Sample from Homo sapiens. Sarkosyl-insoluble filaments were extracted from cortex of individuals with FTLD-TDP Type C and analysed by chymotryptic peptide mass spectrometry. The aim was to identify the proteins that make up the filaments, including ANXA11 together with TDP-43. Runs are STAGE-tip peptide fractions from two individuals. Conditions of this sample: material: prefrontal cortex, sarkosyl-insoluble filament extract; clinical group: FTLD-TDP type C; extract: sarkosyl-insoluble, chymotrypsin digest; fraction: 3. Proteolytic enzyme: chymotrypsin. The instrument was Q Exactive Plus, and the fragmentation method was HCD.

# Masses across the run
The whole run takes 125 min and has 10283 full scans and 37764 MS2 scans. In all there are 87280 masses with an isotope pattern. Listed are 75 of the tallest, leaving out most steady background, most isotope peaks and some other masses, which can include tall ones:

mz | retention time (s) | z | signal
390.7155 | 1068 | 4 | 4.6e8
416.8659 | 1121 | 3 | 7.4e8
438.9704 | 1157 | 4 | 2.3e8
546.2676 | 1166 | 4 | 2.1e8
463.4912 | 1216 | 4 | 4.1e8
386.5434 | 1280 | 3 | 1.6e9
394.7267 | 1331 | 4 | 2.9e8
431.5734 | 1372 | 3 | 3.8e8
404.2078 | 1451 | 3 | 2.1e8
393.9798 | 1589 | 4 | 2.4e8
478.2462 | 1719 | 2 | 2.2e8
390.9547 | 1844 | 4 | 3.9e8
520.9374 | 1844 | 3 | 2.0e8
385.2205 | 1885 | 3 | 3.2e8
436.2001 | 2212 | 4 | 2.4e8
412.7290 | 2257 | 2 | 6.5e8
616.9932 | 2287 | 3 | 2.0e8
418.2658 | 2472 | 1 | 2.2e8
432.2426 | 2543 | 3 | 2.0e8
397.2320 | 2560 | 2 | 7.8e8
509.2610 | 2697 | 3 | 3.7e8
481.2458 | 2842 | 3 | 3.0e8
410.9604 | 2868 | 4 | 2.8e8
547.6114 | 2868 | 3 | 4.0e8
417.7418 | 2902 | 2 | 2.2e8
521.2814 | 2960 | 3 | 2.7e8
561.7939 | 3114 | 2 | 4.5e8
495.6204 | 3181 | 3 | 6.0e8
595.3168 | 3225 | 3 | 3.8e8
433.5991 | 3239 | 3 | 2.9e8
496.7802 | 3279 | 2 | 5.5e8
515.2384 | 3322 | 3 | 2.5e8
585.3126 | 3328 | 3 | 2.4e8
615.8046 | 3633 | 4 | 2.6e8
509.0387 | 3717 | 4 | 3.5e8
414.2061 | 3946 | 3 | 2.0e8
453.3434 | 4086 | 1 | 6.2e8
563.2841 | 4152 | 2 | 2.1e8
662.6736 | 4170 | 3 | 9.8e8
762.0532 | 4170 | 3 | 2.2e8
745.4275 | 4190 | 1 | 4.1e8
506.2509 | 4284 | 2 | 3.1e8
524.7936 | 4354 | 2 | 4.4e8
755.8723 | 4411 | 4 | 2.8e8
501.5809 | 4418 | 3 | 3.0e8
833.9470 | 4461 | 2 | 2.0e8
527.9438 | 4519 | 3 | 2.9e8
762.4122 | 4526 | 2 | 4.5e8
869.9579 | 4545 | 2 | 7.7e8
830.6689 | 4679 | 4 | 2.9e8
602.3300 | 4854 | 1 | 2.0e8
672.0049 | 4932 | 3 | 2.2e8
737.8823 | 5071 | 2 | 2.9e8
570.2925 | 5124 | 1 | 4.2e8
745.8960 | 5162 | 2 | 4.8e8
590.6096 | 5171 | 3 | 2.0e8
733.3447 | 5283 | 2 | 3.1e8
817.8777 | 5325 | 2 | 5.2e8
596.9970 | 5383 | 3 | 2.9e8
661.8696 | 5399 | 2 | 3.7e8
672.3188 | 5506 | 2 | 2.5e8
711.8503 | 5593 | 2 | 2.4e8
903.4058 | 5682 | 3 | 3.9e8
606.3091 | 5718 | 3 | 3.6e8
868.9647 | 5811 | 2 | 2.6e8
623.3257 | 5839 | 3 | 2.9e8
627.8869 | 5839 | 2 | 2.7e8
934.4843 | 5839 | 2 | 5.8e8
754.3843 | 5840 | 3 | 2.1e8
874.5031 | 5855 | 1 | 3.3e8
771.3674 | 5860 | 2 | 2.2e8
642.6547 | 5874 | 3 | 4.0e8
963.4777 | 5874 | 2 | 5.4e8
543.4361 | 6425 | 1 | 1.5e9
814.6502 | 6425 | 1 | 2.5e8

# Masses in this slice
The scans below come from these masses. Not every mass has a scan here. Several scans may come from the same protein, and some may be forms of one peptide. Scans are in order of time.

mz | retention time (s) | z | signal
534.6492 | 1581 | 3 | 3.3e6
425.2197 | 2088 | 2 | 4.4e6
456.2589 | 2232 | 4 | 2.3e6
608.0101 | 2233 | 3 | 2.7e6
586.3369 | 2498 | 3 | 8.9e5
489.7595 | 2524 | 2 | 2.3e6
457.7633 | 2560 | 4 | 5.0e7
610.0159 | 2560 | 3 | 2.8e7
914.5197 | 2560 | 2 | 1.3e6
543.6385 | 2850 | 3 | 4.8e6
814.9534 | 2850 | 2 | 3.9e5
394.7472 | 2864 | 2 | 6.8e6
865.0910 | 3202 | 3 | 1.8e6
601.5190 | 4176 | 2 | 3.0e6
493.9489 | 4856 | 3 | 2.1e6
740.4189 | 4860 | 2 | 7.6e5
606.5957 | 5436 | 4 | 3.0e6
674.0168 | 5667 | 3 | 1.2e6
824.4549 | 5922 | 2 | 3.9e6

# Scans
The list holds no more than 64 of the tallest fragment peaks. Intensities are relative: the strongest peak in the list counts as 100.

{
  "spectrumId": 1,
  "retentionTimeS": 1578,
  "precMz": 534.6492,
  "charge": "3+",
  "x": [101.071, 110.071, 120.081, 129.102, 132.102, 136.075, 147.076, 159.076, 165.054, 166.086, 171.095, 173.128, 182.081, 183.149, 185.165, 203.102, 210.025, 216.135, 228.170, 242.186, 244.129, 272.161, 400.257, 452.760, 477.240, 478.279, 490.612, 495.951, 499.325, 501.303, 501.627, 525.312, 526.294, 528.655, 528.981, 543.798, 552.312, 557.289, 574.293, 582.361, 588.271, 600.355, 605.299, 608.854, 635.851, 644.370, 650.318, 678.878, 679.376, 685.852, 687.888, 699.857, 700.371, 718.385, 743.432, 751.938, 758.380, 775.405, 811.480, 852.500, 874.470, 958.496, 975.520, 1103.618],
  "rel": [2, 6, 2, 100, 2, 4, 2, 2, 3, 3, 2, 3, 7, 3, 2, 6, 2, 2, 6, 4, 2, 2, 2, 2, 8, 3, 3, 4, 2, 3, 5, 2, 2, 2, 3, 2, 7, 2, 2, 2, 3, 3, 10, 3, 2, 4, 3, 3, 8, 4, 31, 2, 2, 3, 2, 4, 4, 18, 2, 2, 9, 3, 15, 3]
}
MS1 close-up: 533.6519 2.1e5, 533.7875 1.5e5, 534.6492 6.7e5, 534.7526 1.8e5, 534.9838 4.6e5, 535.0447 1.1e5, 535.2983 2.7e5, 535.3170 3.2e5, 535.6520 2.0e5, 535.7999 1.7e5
Leading candidate: VKSAIKTVGLQSRTN
Assignment confidence: 0.99
From: Very-long-chain 3-oxoacyl-CoA reductase (HSD17B12, Q53GQ0)
Annotated peaks:
immonium Q	101.071
internal-SA	159.076
internal-KS	216.135
b_2	228.170
internal-IK	242.186
internal-SAI	272.161
internal-KSAI	400.257
y_4	477.240
b_5	499.325
y_14(3+)	501.627
y_10-NH3(2+)	543.798
y_10(2+)	552.312
y_5-NH3	588.271
y_5	605.299
y_11(2+)	608.854
y_12(2+)	644.370
y_13-H2O(2+)	678.878
y_13-NH3(2+)	679.376
y_13(2+)	687.888
y_6-H2O	700.371
y_6	718.385
y_14(2+)	751.938
y_7-NH3	758.380
y_7	775.405
y_8	874.470
y_9-NH3	958.496
y_9	975.520
y_10	1103.618

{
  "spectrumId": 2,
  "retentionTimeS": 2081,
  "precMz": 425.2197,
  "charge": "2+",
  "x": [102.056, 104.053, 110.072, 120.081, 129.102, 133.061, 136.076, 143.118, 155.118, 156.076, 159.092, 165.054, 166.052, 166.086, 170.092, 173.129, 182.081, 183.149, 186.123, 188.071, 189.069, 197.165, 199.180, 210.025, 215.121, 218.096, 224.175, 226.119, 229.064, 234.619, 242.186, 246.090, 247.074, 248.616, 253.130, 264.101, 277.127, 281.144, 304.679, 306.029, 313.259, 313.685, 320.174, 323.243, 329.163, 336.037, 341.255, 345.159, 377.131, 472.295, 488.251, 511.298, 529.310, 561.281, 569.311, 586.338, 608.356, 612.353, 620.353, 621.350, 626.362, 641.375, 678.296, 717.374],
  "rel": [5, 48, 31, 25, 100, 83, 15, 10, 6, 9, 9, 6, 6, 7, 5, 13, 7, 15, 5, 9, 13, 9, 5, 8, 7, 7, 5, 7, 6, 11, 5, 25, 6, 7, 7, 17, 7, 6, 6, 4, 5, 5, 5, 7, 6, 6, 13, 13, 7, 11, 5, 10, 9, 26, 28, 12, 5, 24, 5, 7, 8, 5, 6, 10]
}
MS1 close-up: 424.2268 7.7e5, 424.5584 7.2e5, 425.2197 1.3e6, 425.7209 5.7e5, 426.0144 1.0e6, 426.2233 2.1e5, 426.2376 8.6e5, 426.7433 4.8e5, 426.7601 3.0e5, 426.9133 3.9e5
Leading candidate: KIVMNMN
Assignment confidence: 0.99
From: Very-long-chain 3-oxoacyl-CoA reductase (HSD17B12, Q53GQ0)
Annotated peaks:
immonium M	104.053
y_1	133.061
b_2-H2O	224.175
b_2	242.186
y_2-H2O	246.090
y_2-NH3	247.074
y_2	264.101
a_3	313.259
b_3-H2O	323.243
b_3	341.255
internal-VMN	345.159
internal-MNM	377.131
b_4	472.295
b_5-NH3	569.311
b_5	586.338
b_6	717.374

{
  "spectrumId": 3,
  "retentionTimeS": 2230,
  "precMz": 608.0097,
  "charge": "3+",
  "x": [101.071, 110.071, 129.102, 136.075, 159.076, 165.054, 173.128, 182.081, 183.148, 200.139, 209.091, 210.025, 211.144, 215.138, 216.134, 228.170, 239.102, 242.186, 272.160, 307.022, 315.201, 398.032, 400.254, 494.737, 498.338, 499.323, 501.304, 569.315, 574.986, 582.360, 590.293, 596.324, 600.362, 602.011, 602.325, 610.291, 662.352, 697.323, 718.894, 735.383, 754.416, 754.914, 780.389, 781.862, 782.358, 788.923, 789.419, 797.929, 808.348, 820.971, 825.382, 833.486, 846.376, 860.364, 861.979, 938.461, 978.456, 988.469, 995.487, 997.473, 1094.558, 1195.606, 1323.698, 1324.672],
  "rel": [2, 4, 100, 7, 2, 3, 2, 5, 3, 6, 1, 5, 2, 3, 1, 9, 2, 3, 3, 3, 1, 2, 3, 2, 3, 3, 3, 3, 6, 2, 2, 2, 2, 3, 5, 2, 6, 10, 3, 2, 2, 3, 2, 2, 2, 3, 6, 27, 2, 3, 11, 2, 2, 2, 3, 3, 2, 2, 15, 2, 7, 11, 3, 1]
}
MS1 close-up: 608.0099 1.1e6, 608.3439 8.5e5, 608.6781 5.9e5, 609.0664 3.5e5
Against scan 1, this peptide measures about 220.08 Da heavier. Recurring here: scan 1's b_2 and b_5. Moved by the same mass: that scan's y_4 to 697.323 (y_6 here), y_5 to 825.382 (y_7 here), y_6 to 938.461 (y_8 here), y_7 to 995.487 (y_9 here), y_8 to 1094.558 (y_10 here).
Leading candidate: VKSAIKTVGLQSRTNGY
Assignment confidence: 0.99
From: Very-long-chain 3-oxoacyl-CoA reductase (HSD17B12, Q53GQ0)
Annotated peaks:
immonium Q	101.071
immonium Y	136.075
internal-SA	159.076
y_1	182.081
b_2-NH3	211.144
internal-KS	216.134
b_2	228.170
y_2	239.102
internal-IK	242.186
internal-SAI	272.160
b_3	315.201
internal-KSAI	400.254
b_5	499.323
y_16(3+)	574.986
prec-H2O(3+)	602.011
y_5	610.291
y_12(2+)	662.352
y_6	697.323
y_13(2+)	718.894
y_14(2+)	754.416
y_14(2+) M+1	754.914
y_15-H2O(2+)	788.923
y_15-NH3(2+)	789.419
y_15(2+)	797.929
y_7-NH3	808.348
b_16(2+)	820.971
y_7	825.382
y_16(2+)	861.979
y_8	938.461
y_9-NH3	978.456
y_9	995.487
y_10	1094.558
y_11	1195.606
y_12	1323.698

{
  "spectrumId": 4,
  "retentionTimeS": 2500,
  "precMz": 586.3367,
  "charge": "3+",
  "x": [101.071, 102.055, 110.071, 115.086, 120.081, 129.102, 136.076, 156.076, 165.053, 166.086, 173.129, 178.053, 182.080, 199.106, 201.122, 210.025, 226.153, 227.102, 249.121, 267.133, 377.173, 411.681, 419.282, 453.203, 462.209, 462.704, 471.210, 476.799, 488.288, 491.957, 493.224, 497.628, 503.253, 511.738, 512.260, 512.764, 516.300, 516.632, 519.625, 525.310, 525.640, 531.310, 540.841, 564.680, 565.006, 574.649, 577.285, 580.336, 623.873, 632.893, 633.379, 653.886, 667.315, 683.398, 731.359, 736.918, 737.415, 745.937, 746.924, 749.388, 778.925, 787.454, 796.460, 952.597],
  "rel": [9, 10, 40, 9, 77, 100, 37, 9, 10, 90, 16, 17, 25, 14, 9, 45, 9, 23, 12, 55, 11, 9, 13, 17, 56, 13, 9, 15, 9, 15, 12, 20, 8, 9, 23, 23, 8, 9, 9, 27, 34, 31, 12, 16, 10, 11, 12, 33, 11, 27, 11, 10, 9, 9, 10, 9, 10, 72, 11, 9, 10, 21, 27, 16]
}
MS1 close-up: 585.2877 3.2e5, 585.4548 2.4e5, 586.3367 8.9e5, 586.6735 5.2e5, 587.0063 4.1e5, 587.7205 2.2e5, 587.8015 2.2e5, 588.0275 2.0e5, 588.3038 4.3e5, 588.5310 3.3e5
Leading candidate: KIRKPTLDKPSPETF
Assignment confidence: 0.90
From: Very-long-chain 3-oxoacyl-CoA reductase (HSD17B12, Q53GQ0)
Annotated peaks:
immonium E	102.055
immonium F	120.081
y_1	166.086
y_2-H2O	249.121
y_2	267.133
b_7(2+)	419.282
b_8(2+)	476.799
y_4	493.224
b_9(2+)	540.841
prec-H2O(3+)	580.336
b_11-H2O(2+)	623.873
b_11(2+)	632.893
b_13-H2O(2+)	736.918
b_13-NH3(2+)	737.415
b_13(2+)	745.937
b_14-H2O(2+)	787.454
b_14(2+)	796.460
b_8	952.597

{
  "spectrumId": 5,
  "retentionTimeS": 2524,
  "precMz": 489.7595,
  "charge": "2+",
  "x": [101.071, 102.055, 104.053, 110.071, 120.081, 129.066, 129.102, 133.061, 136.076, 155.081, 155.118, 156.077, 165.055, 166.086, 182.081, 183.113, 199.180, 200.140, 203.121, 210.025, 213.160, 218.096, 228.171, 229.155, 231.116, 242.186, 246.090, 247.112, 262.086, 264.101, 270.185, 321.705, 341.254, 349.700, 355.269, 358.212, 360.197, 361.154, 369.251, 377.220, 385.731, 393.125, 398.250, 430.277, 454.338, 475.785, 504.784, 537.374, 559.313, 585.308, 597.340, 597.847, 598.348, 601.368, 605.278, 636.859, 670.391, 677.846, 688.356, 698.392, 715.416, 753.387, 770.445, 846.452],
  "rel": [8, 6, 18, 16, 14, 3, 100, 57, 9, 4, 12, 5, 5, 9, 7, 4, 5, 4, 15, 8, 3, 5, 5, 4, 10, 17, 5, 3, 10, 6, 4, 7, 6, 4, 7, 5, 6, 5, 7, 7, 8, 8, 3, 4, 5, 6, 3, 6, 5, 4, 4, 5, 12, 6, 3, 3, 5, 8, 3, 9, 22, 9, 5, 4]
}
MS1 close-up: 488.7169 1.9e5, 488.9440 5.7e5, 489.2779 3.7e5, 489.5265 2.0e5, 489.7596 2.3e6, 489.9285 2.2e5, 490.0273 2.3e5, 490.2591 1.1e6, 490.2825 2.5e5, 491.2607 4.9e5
Compared with scan 2, this peptide measures about 129.08 Da heavier. Shared peaks include scan 2's y_1 and y_2. Shifted by that mass: scan 2's b_4 to 601.368 (b_5 here), b_5 to 715.416 (b_6 here), b_6 to 846.452 (b_7 here).
Leading candidate: LKIVM[Oxidation]NMN
Assignment confidence: 0.99
From: Very-long-chain 3-oxoacyl-CoA reductase (HSD17B12, Q53GQ0)
Annotated peaks:
immonium M	104.053
y_1	133.061
b_2	242.186
y_2-H2O	246.090
y_2	264.101
internal-KIV	341.254
b_6-NH3(2+)	349.700
b_3	355.269
b_6(2+)	358.212
internal-IVM[Oxidation]	360.197
internal-VM[Oxidation]N	361.154
internal-M[Oxidation]NM	393.125
b_4	454.338
b_5-CH4SO	537.374
b_5	601.368
b_6-NH3	698.392
b_6	715.416
b_7	846.452

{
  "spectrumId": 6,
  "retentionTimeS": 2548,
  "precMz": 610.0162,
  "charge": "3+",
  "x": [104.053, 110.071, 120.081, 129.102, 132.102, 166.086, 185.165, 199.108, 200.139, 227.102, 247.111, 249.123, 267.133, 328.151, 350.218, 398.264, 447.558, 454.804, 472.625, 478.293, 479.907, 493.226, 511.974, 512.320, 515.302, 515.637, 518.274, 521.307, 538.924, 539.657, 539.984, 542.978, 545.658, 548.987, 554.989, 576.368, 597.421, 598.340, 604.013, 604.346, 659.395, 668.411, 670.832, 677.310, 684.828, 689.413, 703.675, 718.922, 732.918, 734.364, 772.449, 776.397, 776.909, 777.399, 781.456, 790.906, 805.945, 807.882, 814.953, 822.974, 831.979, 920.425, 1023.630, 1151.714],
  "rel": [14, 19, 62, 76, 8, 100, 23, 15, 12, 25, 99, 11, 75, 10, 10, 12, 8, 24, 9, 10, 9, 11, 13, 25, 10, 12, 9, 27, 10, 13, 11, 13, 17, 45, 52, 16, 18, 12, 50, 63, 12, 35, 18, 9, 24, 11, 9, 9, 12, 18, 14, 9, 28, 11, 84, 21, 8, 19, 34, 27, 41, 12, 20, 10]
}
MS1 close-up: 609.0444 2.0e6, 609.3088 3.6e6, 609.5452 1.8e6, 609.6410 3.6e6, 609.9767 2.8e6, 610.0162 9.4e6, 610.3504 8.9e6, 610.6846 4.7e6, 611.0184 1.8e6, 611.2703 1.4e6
Against scan 4, this peptide measures about 71.04 Da heavier. Shared peaks include scan 4's y_1, y_2 and y_4. Shifted by that mass, divided by the ion's charge: scan 4's b_7(2+) to 454.804 (b_8(2+) here), b_8 to 1023.630 (b_9 here), b_8(2+) to 512.320 (b_9(2+) here), b_9(2+) to 576.368 (b_10(2+) here), b_11(2+) to 668.411 (b_12(2+) here).
Leading candidate: AKIRKPTLDKPSPETF
Assignment confidence: 0.99
From: Very-long-chain 3-oxoacyl-CoA reductase (HSD17B12, Q53GQ0)
Annotated peaks:
immonium F	120.081
y_1	166.086
internal-PT	199.108
b_2	200.139
internal-PE	227.102
y_2-H2O	249.123
y_2	267.133
internal-PET	328.151
b_7(2+)	398.264
b_8(2+)	454.804
y_4	493.226
b_9(2+)	512.320
b_10(2+)	576.368
b_5	597.421
prec-H2O(3+)	604.013
prec-NH3(3+)	604.346
b_12-H2O(2+)	659.395
b_12(2+)	668.411
y_6	677.310
b_14-H2O(2+)	772.449
b_14(2+)	781.456
y_14-H2O(2+)	805.945
y_14(2+)	814.953
b_15-H2O(2+)	822.974
b_15(2+)	831.979
y_8	920.425
b_9	1023.630
b_10	1151.714

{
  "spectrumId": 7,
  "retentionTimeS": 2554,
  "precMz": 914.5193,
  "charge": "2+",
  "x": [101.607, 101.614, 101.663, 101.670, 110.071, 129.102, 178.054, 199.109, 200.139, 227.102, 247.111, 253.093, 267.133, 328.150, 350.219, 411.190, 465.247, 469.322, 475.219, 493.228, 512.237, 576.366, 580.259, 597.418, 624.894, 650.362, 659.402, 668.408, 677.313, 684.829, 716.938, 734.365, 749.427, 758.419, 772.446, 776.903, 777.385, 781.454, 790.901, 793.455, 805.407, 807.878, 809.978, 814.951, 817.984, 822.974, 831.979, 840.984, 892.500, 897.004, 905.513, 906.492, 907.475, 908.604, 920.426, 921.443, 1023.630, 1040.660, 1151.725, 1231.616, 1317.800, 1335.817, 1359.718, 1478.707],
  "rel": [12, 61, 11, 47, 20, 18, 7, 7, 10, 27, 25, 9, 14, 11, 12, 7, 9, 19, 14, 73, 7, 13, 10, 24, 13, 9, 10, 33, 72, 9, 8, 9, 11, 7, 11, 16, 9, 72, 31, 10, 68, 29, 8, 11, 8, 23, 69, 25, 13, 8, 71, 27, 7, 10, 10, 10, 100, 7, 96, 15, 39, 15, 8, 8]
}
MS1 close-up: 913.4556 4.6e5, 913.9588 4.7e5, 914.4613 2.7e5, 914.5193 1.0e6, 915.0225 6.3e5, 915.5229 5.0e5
Same neutral mass as scan 6, at another charge and at about the same time. The peaks in common include that scan's b_12(2+), b_14(2+), b_15(2+), y_2, y_4, y_6, y_8 and y_14(2+).
Leading candidate: AKIRKPTLDKPSPETF
Assignment confidence: 0.99
From: Very-long-chain 3-oxoacyl-CoA reductase (HSD17B12, Q53GQ0)
Annotated peaks:
internal-PT	199.109
b_2	200.139
internal-PE	227.102
y_2	267.133
internal-PET	328.150
internal-PSPE	411.190
b_4	469.322
y_4-H2O	475.219
y_4	493.228
internal-PSPET	512.237
b_10(2+)	576.366
y_5	580.259
b_5	597.418
b_11(2+)	624.894
b_12-H2O(2+)	659.402
b_12(2+)	668.408
y_6	677.313
b_13(2+)	716.938
b_14-H2O(2+)	772.446
b_14(2+)	781.454
y_7	805.407
y_14(2+)	814.951
b_15-H2O(2+)	822.974
b_15(2+)	831.979
prec-H2O(2+)	905.513
b_8	908.604
y_8	920.426
b_9	1023.630
b_10	1151.725
y_11	1231.616
b_12-H2O	1317.800
b_12	1335.817
y_12	1359.718

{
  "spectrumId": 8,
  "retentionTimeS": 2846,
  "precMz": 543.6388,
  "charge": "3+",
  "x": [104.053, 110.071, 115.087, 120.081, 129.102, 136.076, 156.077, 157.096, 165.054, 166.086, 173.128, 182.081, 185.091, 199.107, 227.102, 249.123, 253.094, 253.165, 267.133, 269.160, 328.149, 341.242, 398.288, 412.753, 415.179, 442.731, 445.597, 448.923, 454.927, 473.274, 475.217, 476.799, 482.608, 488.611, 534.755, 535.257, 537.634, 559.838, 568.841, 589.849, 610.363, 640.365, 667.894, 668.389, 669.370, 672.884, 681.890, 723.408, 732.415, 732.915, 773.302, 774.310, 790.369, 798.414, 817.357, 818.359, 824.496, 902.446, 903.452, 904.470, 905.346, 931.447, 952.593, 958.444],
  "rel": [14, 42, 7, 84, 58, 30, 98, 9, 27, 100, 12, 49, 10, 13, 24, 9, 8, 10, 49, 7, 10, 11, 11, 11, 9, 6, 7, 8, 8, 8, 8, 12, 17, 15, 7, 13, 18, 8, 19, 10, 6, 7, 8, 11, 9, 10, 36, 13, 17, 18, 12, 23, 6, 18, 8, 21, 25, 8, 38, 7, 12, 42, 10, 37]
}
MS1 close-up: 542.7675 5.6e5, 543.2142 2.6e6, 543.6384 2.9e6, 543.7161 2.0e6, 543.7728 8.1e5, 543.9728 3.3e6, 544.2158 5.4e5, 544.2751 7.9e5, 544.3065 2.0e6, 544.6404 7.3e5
Relative to scan 4, this peptide measures about 128.09 Da lighter. The peaks in common include that scan's y_1 and y_2. Shifted by that mass, divided by the ion's charge: that scan's b_8 to 824.496 (b_7 here), b_8(2+) to 412.753 (b_7(2+) here), b_9(2+) to 476.799 (b_8(2+) here), b_11(2+) to 568.841 (b_10(2+) here), b_13(2+) to 681.890 (b_12(2+) here).
Leading candidate: IRKPTLDKPSPETF
Assignment confidence: 0.90
From: Very-long-chain 3-oxoacyl-CoA reductase (HSD17B12, Q53GQ0)
Annotated peaks:
immonium F	120.081
y_1	166.086
y_2-H2O	249.123
b_2-NH3	253.165
y_2	267.133
internal-PET	328.149
b_3	398.288
b_7(2+)	412.753
internal-SPET	415.179
y_4-H2O	475.217
b_8(2+)	476.799
prec-H2O(3+)	537.634
b_10-H2O(2+)	559.838
b_10(2+)	568.841
b_12-H2O(2+)	672.884
b_12(2+)	681.890
b_13-H2O(2+)	723.408
b_13(2+)	732.415
b_13(2+) M+1	732.915
b_7	824.496
b_8	952.593

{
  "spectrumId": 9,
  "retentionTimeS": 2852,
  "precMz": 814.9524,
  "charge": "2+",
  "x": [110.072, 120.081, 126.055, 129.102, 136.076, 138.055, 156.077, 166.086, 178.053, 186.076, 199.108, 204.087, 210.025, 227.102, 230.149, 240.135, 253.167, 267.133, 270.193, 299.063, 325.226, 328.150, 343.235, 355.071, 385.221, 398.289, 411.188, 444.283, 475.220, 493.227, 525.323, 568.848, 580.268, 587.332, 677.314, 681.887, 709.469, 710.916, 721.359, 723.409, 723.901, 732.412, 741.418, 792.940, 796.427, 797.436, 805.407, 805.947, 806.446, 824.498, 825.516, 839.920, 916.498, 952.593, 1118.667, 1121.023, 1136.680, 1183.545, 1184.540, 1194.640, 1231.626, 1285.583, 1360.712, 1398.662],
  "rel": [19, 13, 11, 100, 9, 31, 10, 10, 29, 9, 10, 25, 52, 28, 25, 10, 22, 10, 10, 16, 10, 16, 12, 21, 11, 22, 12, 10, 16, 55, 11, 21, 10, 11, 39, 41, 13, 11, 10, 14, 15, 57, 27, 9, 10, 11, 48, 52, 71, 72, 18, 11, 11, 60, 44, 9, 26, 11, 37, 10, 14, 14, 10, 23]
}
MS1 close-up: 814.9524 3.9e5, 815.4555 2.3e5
The same neutral mass as scan 8, at another charge and at about the same time. Recurring here: that scan's b_3, b_7, b_8, b_10(2+), b_12(2+), b_13(2+), y_1 and y_2.
Leading candidate: IRKPTLDKPSPETF
Assignment confidence: 0.99
From: Very-long-chain 3-oxoacyl-CoA reductase (HSD17B12, Q53GQ0)
Annotated peaks:
immonium F	120.081
y_1	166.086
internal-PT	199.108
internal-PE	227.102
b_2-NH3	253.167
y_2	267.133
b_2	270.193
internal-PET	328.150
b_3	398.289
internal-PSPE	411.188
y_4-H2O	475.220
y_4	493.227
b_9(2+)	525.323
b_10(2+)	568.848
y_5	580.268
y_6	677.314
b_12(2+)	681.887
b_6	709.469
b_13-H2O(2+)	723.409
b_13-NH3(2+)	723.901
b_13(2+)	732.412
y_7	805.407
prec-H2O(2+)	805.947
prec-NH3(2+)	806.446
b_7	824.498
b_8	952.593
b_10-H2O	1118.667
b_10	1136.680
y_11	1231.626

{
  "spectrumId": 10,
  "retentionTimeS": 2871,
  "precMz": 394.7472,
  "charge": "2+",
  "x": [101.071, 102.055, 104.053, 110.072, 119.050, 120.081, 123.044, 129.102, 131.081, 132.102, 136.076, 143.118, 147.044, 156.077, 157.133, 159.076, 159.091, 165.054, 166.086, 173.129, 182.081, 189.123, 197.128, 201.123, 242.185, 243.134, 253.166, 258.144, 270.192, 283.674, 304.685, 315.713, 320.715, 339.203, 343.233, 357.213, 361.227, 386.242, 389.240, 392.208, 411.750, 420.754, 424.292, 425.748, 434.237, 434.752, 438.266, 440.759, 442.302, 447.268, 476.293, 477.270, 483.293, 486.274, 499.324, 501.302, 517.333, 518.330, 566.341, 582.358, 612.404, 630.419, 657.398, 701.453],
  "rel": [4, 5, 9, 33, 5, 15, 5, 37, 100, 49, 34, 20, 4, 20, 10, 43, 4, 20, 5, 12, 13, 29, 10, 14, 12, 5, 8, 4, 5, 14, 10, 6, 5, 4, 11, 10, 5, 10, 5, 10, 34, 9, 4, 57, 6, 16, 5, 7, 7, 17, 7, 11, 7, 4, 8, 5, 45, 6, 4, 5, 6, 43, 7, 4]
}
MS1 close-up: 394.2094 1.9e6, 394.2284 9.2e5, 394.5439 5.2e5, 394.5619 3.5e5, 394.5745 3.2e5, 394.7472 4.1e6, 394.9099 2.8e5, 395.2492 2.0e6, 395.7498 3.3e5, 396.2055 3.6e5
Leading candidate: SAIKTVGL
Assignment confidence: 0.99
From: Very-long-chain 3-oxoacyl-CoA reductase (HSD17B12, Q53GQ0)
Annotated peaks:
a_2	131.081
y_1	132.102
b_2	159.076
y_2	189.123
internal-TVG	258.144
y_6(2+)	315.713
internal-IKT	343.233
internal-KTVG	386.242
y_4	389.240
internal-IKTV	442.302
b_5-H2O	483.293
y_5-H2O	499.324
b_5	501.302
y_5	517.333
b_6-H2O	582.358
y_6-H2O	612.404
y_6	630.419
b_7	657.398
y_7	701.453

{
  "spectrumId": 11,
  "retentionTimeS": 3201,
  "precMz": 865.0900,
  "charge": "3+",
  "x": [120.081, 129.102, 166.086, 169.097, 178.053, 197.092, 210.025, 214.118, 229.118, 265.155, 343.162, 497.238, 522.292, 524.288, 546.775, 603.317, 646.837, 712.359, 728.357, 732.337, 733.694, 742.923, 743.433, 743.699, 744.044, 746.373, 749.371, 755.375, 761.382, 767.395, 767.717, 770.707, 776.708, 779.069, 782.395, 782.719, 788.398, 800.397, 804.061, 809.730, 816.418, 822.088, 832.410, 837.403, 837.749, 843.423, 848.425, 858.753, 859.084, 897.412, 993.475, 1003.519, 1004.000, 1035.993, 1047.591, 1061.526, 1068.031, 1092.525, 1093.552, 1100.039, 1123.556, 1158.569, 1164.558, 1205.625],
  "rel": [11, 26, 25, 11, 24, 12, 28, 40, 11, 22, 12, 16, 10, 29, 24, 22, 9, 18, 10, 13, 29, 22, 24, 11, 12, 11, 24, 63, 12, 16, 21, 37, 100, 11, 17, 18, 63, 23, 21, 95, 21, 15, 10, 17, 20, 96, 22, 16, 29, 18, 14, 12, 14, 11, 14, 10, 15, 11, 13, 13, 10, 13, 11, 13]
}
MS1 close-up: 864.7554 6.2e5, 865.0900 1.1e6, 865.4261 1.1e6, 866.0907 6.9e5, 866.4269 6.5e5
Leading candidate: VNEEDHLRVISM[Oxidation]EKGGNM[Oxidation]KEVF
Assignment confidence: 0.90
From: Creatine kinase M-type (CKM, P06732)
Annotated peaks:
immonium F	120.081
y_1	166.086
b_2-NH3	197.092
b_2	214.118
y_2	265.155
b_3	343.162
b_8(2+)	497.238
y_4	522.292
b_9(2+)	546.775
b_10(2+)	603.317
b_11(2+)	646.837
prec-H2O(3+)	859.084
y_8	897.412
b_8	993.475
y_18(2+)	1061.526
b_10	1205.625

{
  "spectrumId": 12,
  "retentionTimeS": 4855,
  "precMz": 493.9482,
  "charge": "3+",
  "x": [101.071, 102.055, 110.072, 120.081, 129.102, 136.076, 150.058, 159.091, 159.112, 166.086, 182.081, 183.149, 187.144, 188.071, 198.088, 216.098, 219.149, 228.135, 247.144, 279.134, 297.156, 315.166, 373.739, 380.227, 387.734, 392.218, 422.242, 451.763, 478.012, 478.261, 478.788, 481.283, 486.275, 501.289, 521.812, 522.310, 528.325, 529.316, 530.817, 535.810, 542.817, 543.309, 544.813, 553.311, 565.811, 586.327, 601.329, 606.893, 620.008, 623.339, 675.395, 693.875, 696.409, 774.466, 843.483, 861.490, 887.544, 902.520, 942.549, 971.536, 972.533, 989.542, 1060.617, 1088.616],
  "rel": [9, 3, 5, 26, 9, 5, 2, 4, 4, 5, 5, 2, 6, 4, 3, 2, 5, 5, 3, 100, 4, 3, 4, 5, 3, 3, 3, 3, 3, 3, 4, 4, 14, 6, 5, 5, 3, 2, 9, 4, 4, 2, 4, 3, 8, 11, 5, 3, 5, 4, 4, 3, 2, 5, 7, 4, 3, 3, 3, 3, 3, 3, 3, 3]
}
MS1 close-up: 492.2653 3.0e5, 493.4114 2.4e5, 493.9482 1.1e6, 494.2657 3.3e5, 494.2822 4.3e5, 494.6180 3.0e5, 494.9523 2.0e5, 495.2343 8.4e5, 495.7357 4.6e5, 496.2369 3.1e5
Leading candidate: RSKGVFVQSVLPY
Assignment confidence: 0.99
From: Very-long-chain 3-oxoacyl-CoA reductase (HSD17B12, Q53GQ0)
Annotated peaks:
immonium Q	101.071
immonium F	120.081
immonium Y	136.076
y_1	182.081
internal-QS-H2O	198.088
internal-QS	216.098
internal-VF-CO	219.149
internal-VQ	228.135
internal-VF	247.144
y_2	279.134
internal-VQS-H2O	297.156
internal-VQS	315.166
b_7(2+)	387.734
y_3	392.218
b_8(2+)	451.763
b_9-H2O(2+)	486.275
b_5	528.325
b_10-H2O(2+)	535.810
b_10(2+)	544.813
b_6	675.395
b_7	774.466
b_8	902.520
b_9-H2O	971.536
b_9-NH3	972.533
b_10	1088.616

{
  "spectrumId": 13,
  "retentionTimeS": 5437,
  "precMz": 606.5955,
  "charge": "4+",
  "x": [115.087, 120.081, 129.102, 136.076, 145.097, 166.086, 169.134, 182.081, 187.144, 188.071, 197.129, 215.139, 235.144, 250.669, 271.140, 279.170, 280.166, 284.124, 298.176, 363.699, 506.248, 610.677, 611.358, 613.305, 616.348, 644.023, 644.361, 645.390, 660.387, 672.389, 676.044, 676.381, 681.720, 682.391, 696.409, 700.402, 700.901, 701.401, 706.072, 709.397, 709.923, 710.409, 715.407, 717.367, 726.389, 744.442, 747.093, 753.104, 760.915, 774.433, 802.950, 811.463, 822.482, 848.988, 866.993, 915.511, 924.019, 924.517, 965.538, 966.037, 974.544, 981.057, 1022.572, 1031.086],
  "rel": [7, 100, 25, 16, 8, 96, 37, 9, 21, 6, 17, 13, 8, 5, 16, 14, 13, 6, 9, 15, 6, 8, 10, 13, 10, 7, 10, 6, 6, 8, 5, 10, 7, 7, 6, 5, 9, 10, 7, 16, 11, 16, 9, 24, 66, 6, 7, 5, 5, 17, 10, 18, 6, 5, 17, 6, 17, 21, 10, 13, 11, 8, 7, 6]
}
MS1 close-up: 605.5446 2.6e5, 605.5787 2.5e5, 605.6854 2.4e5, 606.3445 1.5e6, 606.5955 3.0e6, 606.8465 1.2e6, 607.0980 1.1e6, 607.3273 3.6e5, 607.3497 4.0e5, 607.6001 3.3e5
Leading candidate: LGRVGQDPVLRQVEGKNPVTIF with an M+1 precursor
Assignment confidence: 0.99
From: Single-stranded DNA-binding protein, mitochondrial (SSBP1, Q04837)
Annotated peaks:
immonium F	120.081
y_1	166.086
internal-PV-CO	169.134
internal-TI-CO	187.144
internal-PV	197.129
internal-TI	215.139
y_2	279.170
internal-PVT-H2O	280.166
internal-PVT	298.176
b_7(2+)	363.699
b_6	611.358
y_11(2+)	616.348
b_12(2+)	660.387
b_19(3+)	681.720
b_13-H2O(2+)	700.901
b_13-NH3(2+)	701.401
b_13(2+)	709.923
b_20(3+)	715.407
b_7	726.389
b_21(3+)	753.104
b_14(2+)	774.433
b_15(2+)	802.950
y_15(2+)	848.988
b_16(2+)	866.993
b_17-NH3(2+)	915.511
b_17(2+)	924.019
b_17(2+) M+1	924.517

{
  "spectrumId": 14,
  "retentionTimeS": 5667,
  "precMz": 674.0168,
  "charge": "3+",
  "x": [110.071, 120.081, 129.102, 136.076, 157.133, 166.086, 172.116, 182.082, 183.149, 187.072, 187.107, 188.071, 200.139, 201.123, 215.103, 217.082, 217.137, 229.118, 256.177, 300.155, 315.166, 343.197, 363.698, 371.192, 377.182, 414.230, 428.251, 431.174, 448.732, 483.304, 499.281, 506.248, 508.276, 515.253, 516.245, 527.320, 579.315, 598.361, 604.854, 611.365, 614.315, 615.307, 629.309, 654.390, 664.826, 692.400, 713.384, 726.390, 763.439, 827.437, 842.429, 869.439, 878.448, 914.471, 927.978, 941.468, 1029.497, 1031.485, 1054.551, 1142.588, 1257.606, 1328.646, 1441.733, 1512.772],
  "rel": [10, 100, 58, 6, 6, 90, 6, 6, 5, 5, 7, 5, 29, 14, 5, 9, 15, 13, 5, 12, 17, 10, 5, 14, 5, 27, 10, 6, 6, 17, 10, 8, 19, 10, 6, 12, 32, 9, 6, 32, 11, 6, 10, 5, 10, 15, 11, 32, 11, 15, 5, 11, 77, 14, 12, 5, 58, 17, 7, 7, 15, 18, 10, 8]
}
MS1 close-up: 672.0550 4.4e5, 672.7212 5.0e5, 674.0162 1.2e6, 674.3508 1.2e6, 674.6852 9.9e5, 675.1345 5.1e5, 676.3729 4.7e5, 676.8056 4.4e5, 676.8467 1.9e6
Leading candidate: VRNIQDTSDLDAIAKDVF
Assignment confidence: 0.99
From: Constitutive coactivator of PPAR-gamma-like protein 1 (FAM120A, Q9NZB2)
Annotated peaks:
b_2-NH3(2+)	120.081
y_1	166.086
internal-DA	187.072
internal-DV-CO	187.107
internal-AK	200.139
internal-DL-CO	201.123
internal-DV	215.103
internal-DT	217.082
internal-DL	229.118
b_2	256.177
internal-LDA	300.155
internal-AKD	315.166
internal-KDV	343.197
b_6(2+)	363.698
internal-DAIA	371.192
internal-IAKD	428.251
b_8-H2O(2+)	448.732
b_4	483.304
b_9-H2O(2+)	506.248
y_4	508.276
b_9(2+)	515.253
y_5	579.315
b_5	611.365
b_11(2+)	629.309
b_12(2+)	664.826
y_6	692.400
b_6	726.390
y_7	763.439
b_7	827.437
b_16-H2O(2+)	869.439
b_8	914.471
b_17(2+)	927.978
b_9	1029.497
b_10	1142.588
b_11	1257.606
b_12	1328.646
b_13	1441.733
b_14	1512.772

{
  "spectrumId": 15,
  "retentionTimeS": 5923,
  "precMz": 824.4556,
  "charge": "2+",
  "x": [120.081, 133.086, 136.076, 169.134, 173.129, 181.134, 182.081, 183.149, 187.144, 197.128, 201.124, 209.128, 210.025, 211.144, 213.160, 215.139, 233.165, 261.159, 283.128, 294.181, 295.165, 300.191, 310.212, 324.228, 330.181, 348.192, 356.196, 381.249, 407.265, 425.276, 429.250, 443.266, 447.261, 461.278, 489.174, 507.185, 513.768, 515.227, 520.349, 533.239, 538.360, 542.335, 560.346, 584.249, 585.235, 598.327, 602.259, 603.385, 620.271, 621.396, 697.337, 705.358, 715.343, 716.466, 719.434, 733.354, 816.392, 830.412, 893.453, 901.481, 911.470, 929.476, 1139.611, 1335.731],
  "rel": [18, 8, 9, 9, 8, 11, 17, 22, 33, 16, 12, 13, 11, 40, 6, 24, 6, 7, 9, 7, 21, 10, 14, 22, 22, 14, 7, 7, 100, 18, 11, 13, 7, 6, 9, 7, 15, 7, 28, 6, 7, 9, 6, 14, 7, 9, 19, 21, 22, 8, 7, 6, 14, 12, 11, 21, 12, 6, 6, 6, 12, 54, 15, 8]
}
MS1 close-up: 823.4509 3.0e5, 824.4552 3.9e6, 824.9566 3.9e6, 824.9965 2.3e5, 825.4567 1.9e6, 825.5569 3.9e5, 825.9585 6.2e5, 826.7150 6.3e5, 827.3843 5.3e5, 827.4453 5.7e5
Leading candidate: ISSGSGMLPVPLLTIY
Assignment confidence: 0.99
From: Very-long-chain 3-oxoacyl-CoA reductase (HSD17B12, Q53GQ0)
Annotated peaks:
immonium Y	136.076
a_2	173.129
y_1	182.081
b_2	201.124
internal-PVP	294.181
y_2	295.165
internal-LPV	310.212
internal-PLL	324.228
internal-LPVP	407.265
internal-PLLT	425.276
internal-PVPLL	520.349
internal-PLLTI	538.360
b_7-H2O	602.259
b_7	620.271
internal-PVPLLT	621.396
a_8	705.358
b_8-H2O	715.343
y_6	719.434
b_8	733.354
b_9	830.412
a_10	901.481
b_10-H2O	911.470
b_10	929.476
b_12	1139.611
b_14-H2O	1335.731

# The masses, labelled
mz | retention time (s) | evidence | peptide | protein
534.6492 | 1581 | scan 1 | VKSAIKTVGLQSRTN | HSD17B12
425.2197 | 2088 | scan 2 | KIVMNMN | HSD17B12
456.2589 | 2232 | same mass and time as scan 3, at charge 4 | VKSAIKTVGLQSRTNGY | HSD17B12
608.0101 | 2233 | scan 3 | VKSAIKTVGLQSRTNGY | HSD17B12
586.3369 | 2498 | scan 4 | KIRKPTLDKPSPETF | HSD17B12
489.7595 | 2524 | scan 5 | LKIVM[Oxidation]NMN | HSD17B12
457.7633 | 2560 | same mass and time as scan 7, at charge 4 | AKIRKPTLDKPSPETF | HSD17B12
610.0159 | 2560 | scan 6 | AKIRKPTLDKPSPETF | HSD17B12
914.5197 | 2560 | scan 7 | AKIRKPTLDKPSPETF | HSD17B12
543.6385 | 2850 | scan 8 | IRKPTLDKPSPETF | HSD17B12
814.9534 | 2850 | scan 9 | IRKPTLDKPSPETF | HSD17B12
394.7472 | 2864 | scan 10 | SAIKTVGL | HSD17B12
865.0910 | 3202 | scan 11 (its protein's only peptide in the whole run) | VNEEDHLRVISM[Oxidation]EKGGNM[Oxidation]KEVF | CKM (rests on one peptide)
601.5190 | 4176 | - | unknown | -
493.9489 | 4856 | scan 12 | RSKGVFVQSVLPY | HSD17B12
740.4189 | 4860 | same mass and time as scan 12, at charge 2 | RSKGVFVQSVLPY | HSD17B12
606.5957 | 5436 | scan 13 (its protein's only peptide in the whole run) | LGRVGQDPVLRQVEGKNPVTIF with an M+1 precursor | SSBP1 (rests on one peptide)
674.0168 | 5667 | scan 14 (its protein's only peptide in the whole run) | VRNIQDTSDLDAIAKDVF | FAM120A (rests on one peptide)
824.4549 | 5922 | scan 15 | ISSGSGMLPVPLLTIY | HSD17B12

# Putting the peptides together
- Scans 1, 2, 3, 4, 5, 6, 7, 8, 9, 10, 12 and 15: 10 peptides of Very-long-chain 3-oxoacyl-CoA reductase (HSD17B12, Q53GQ0). These scans cover residues 187-202, 221-233, 240-272 and 291-298 of its 312 residues.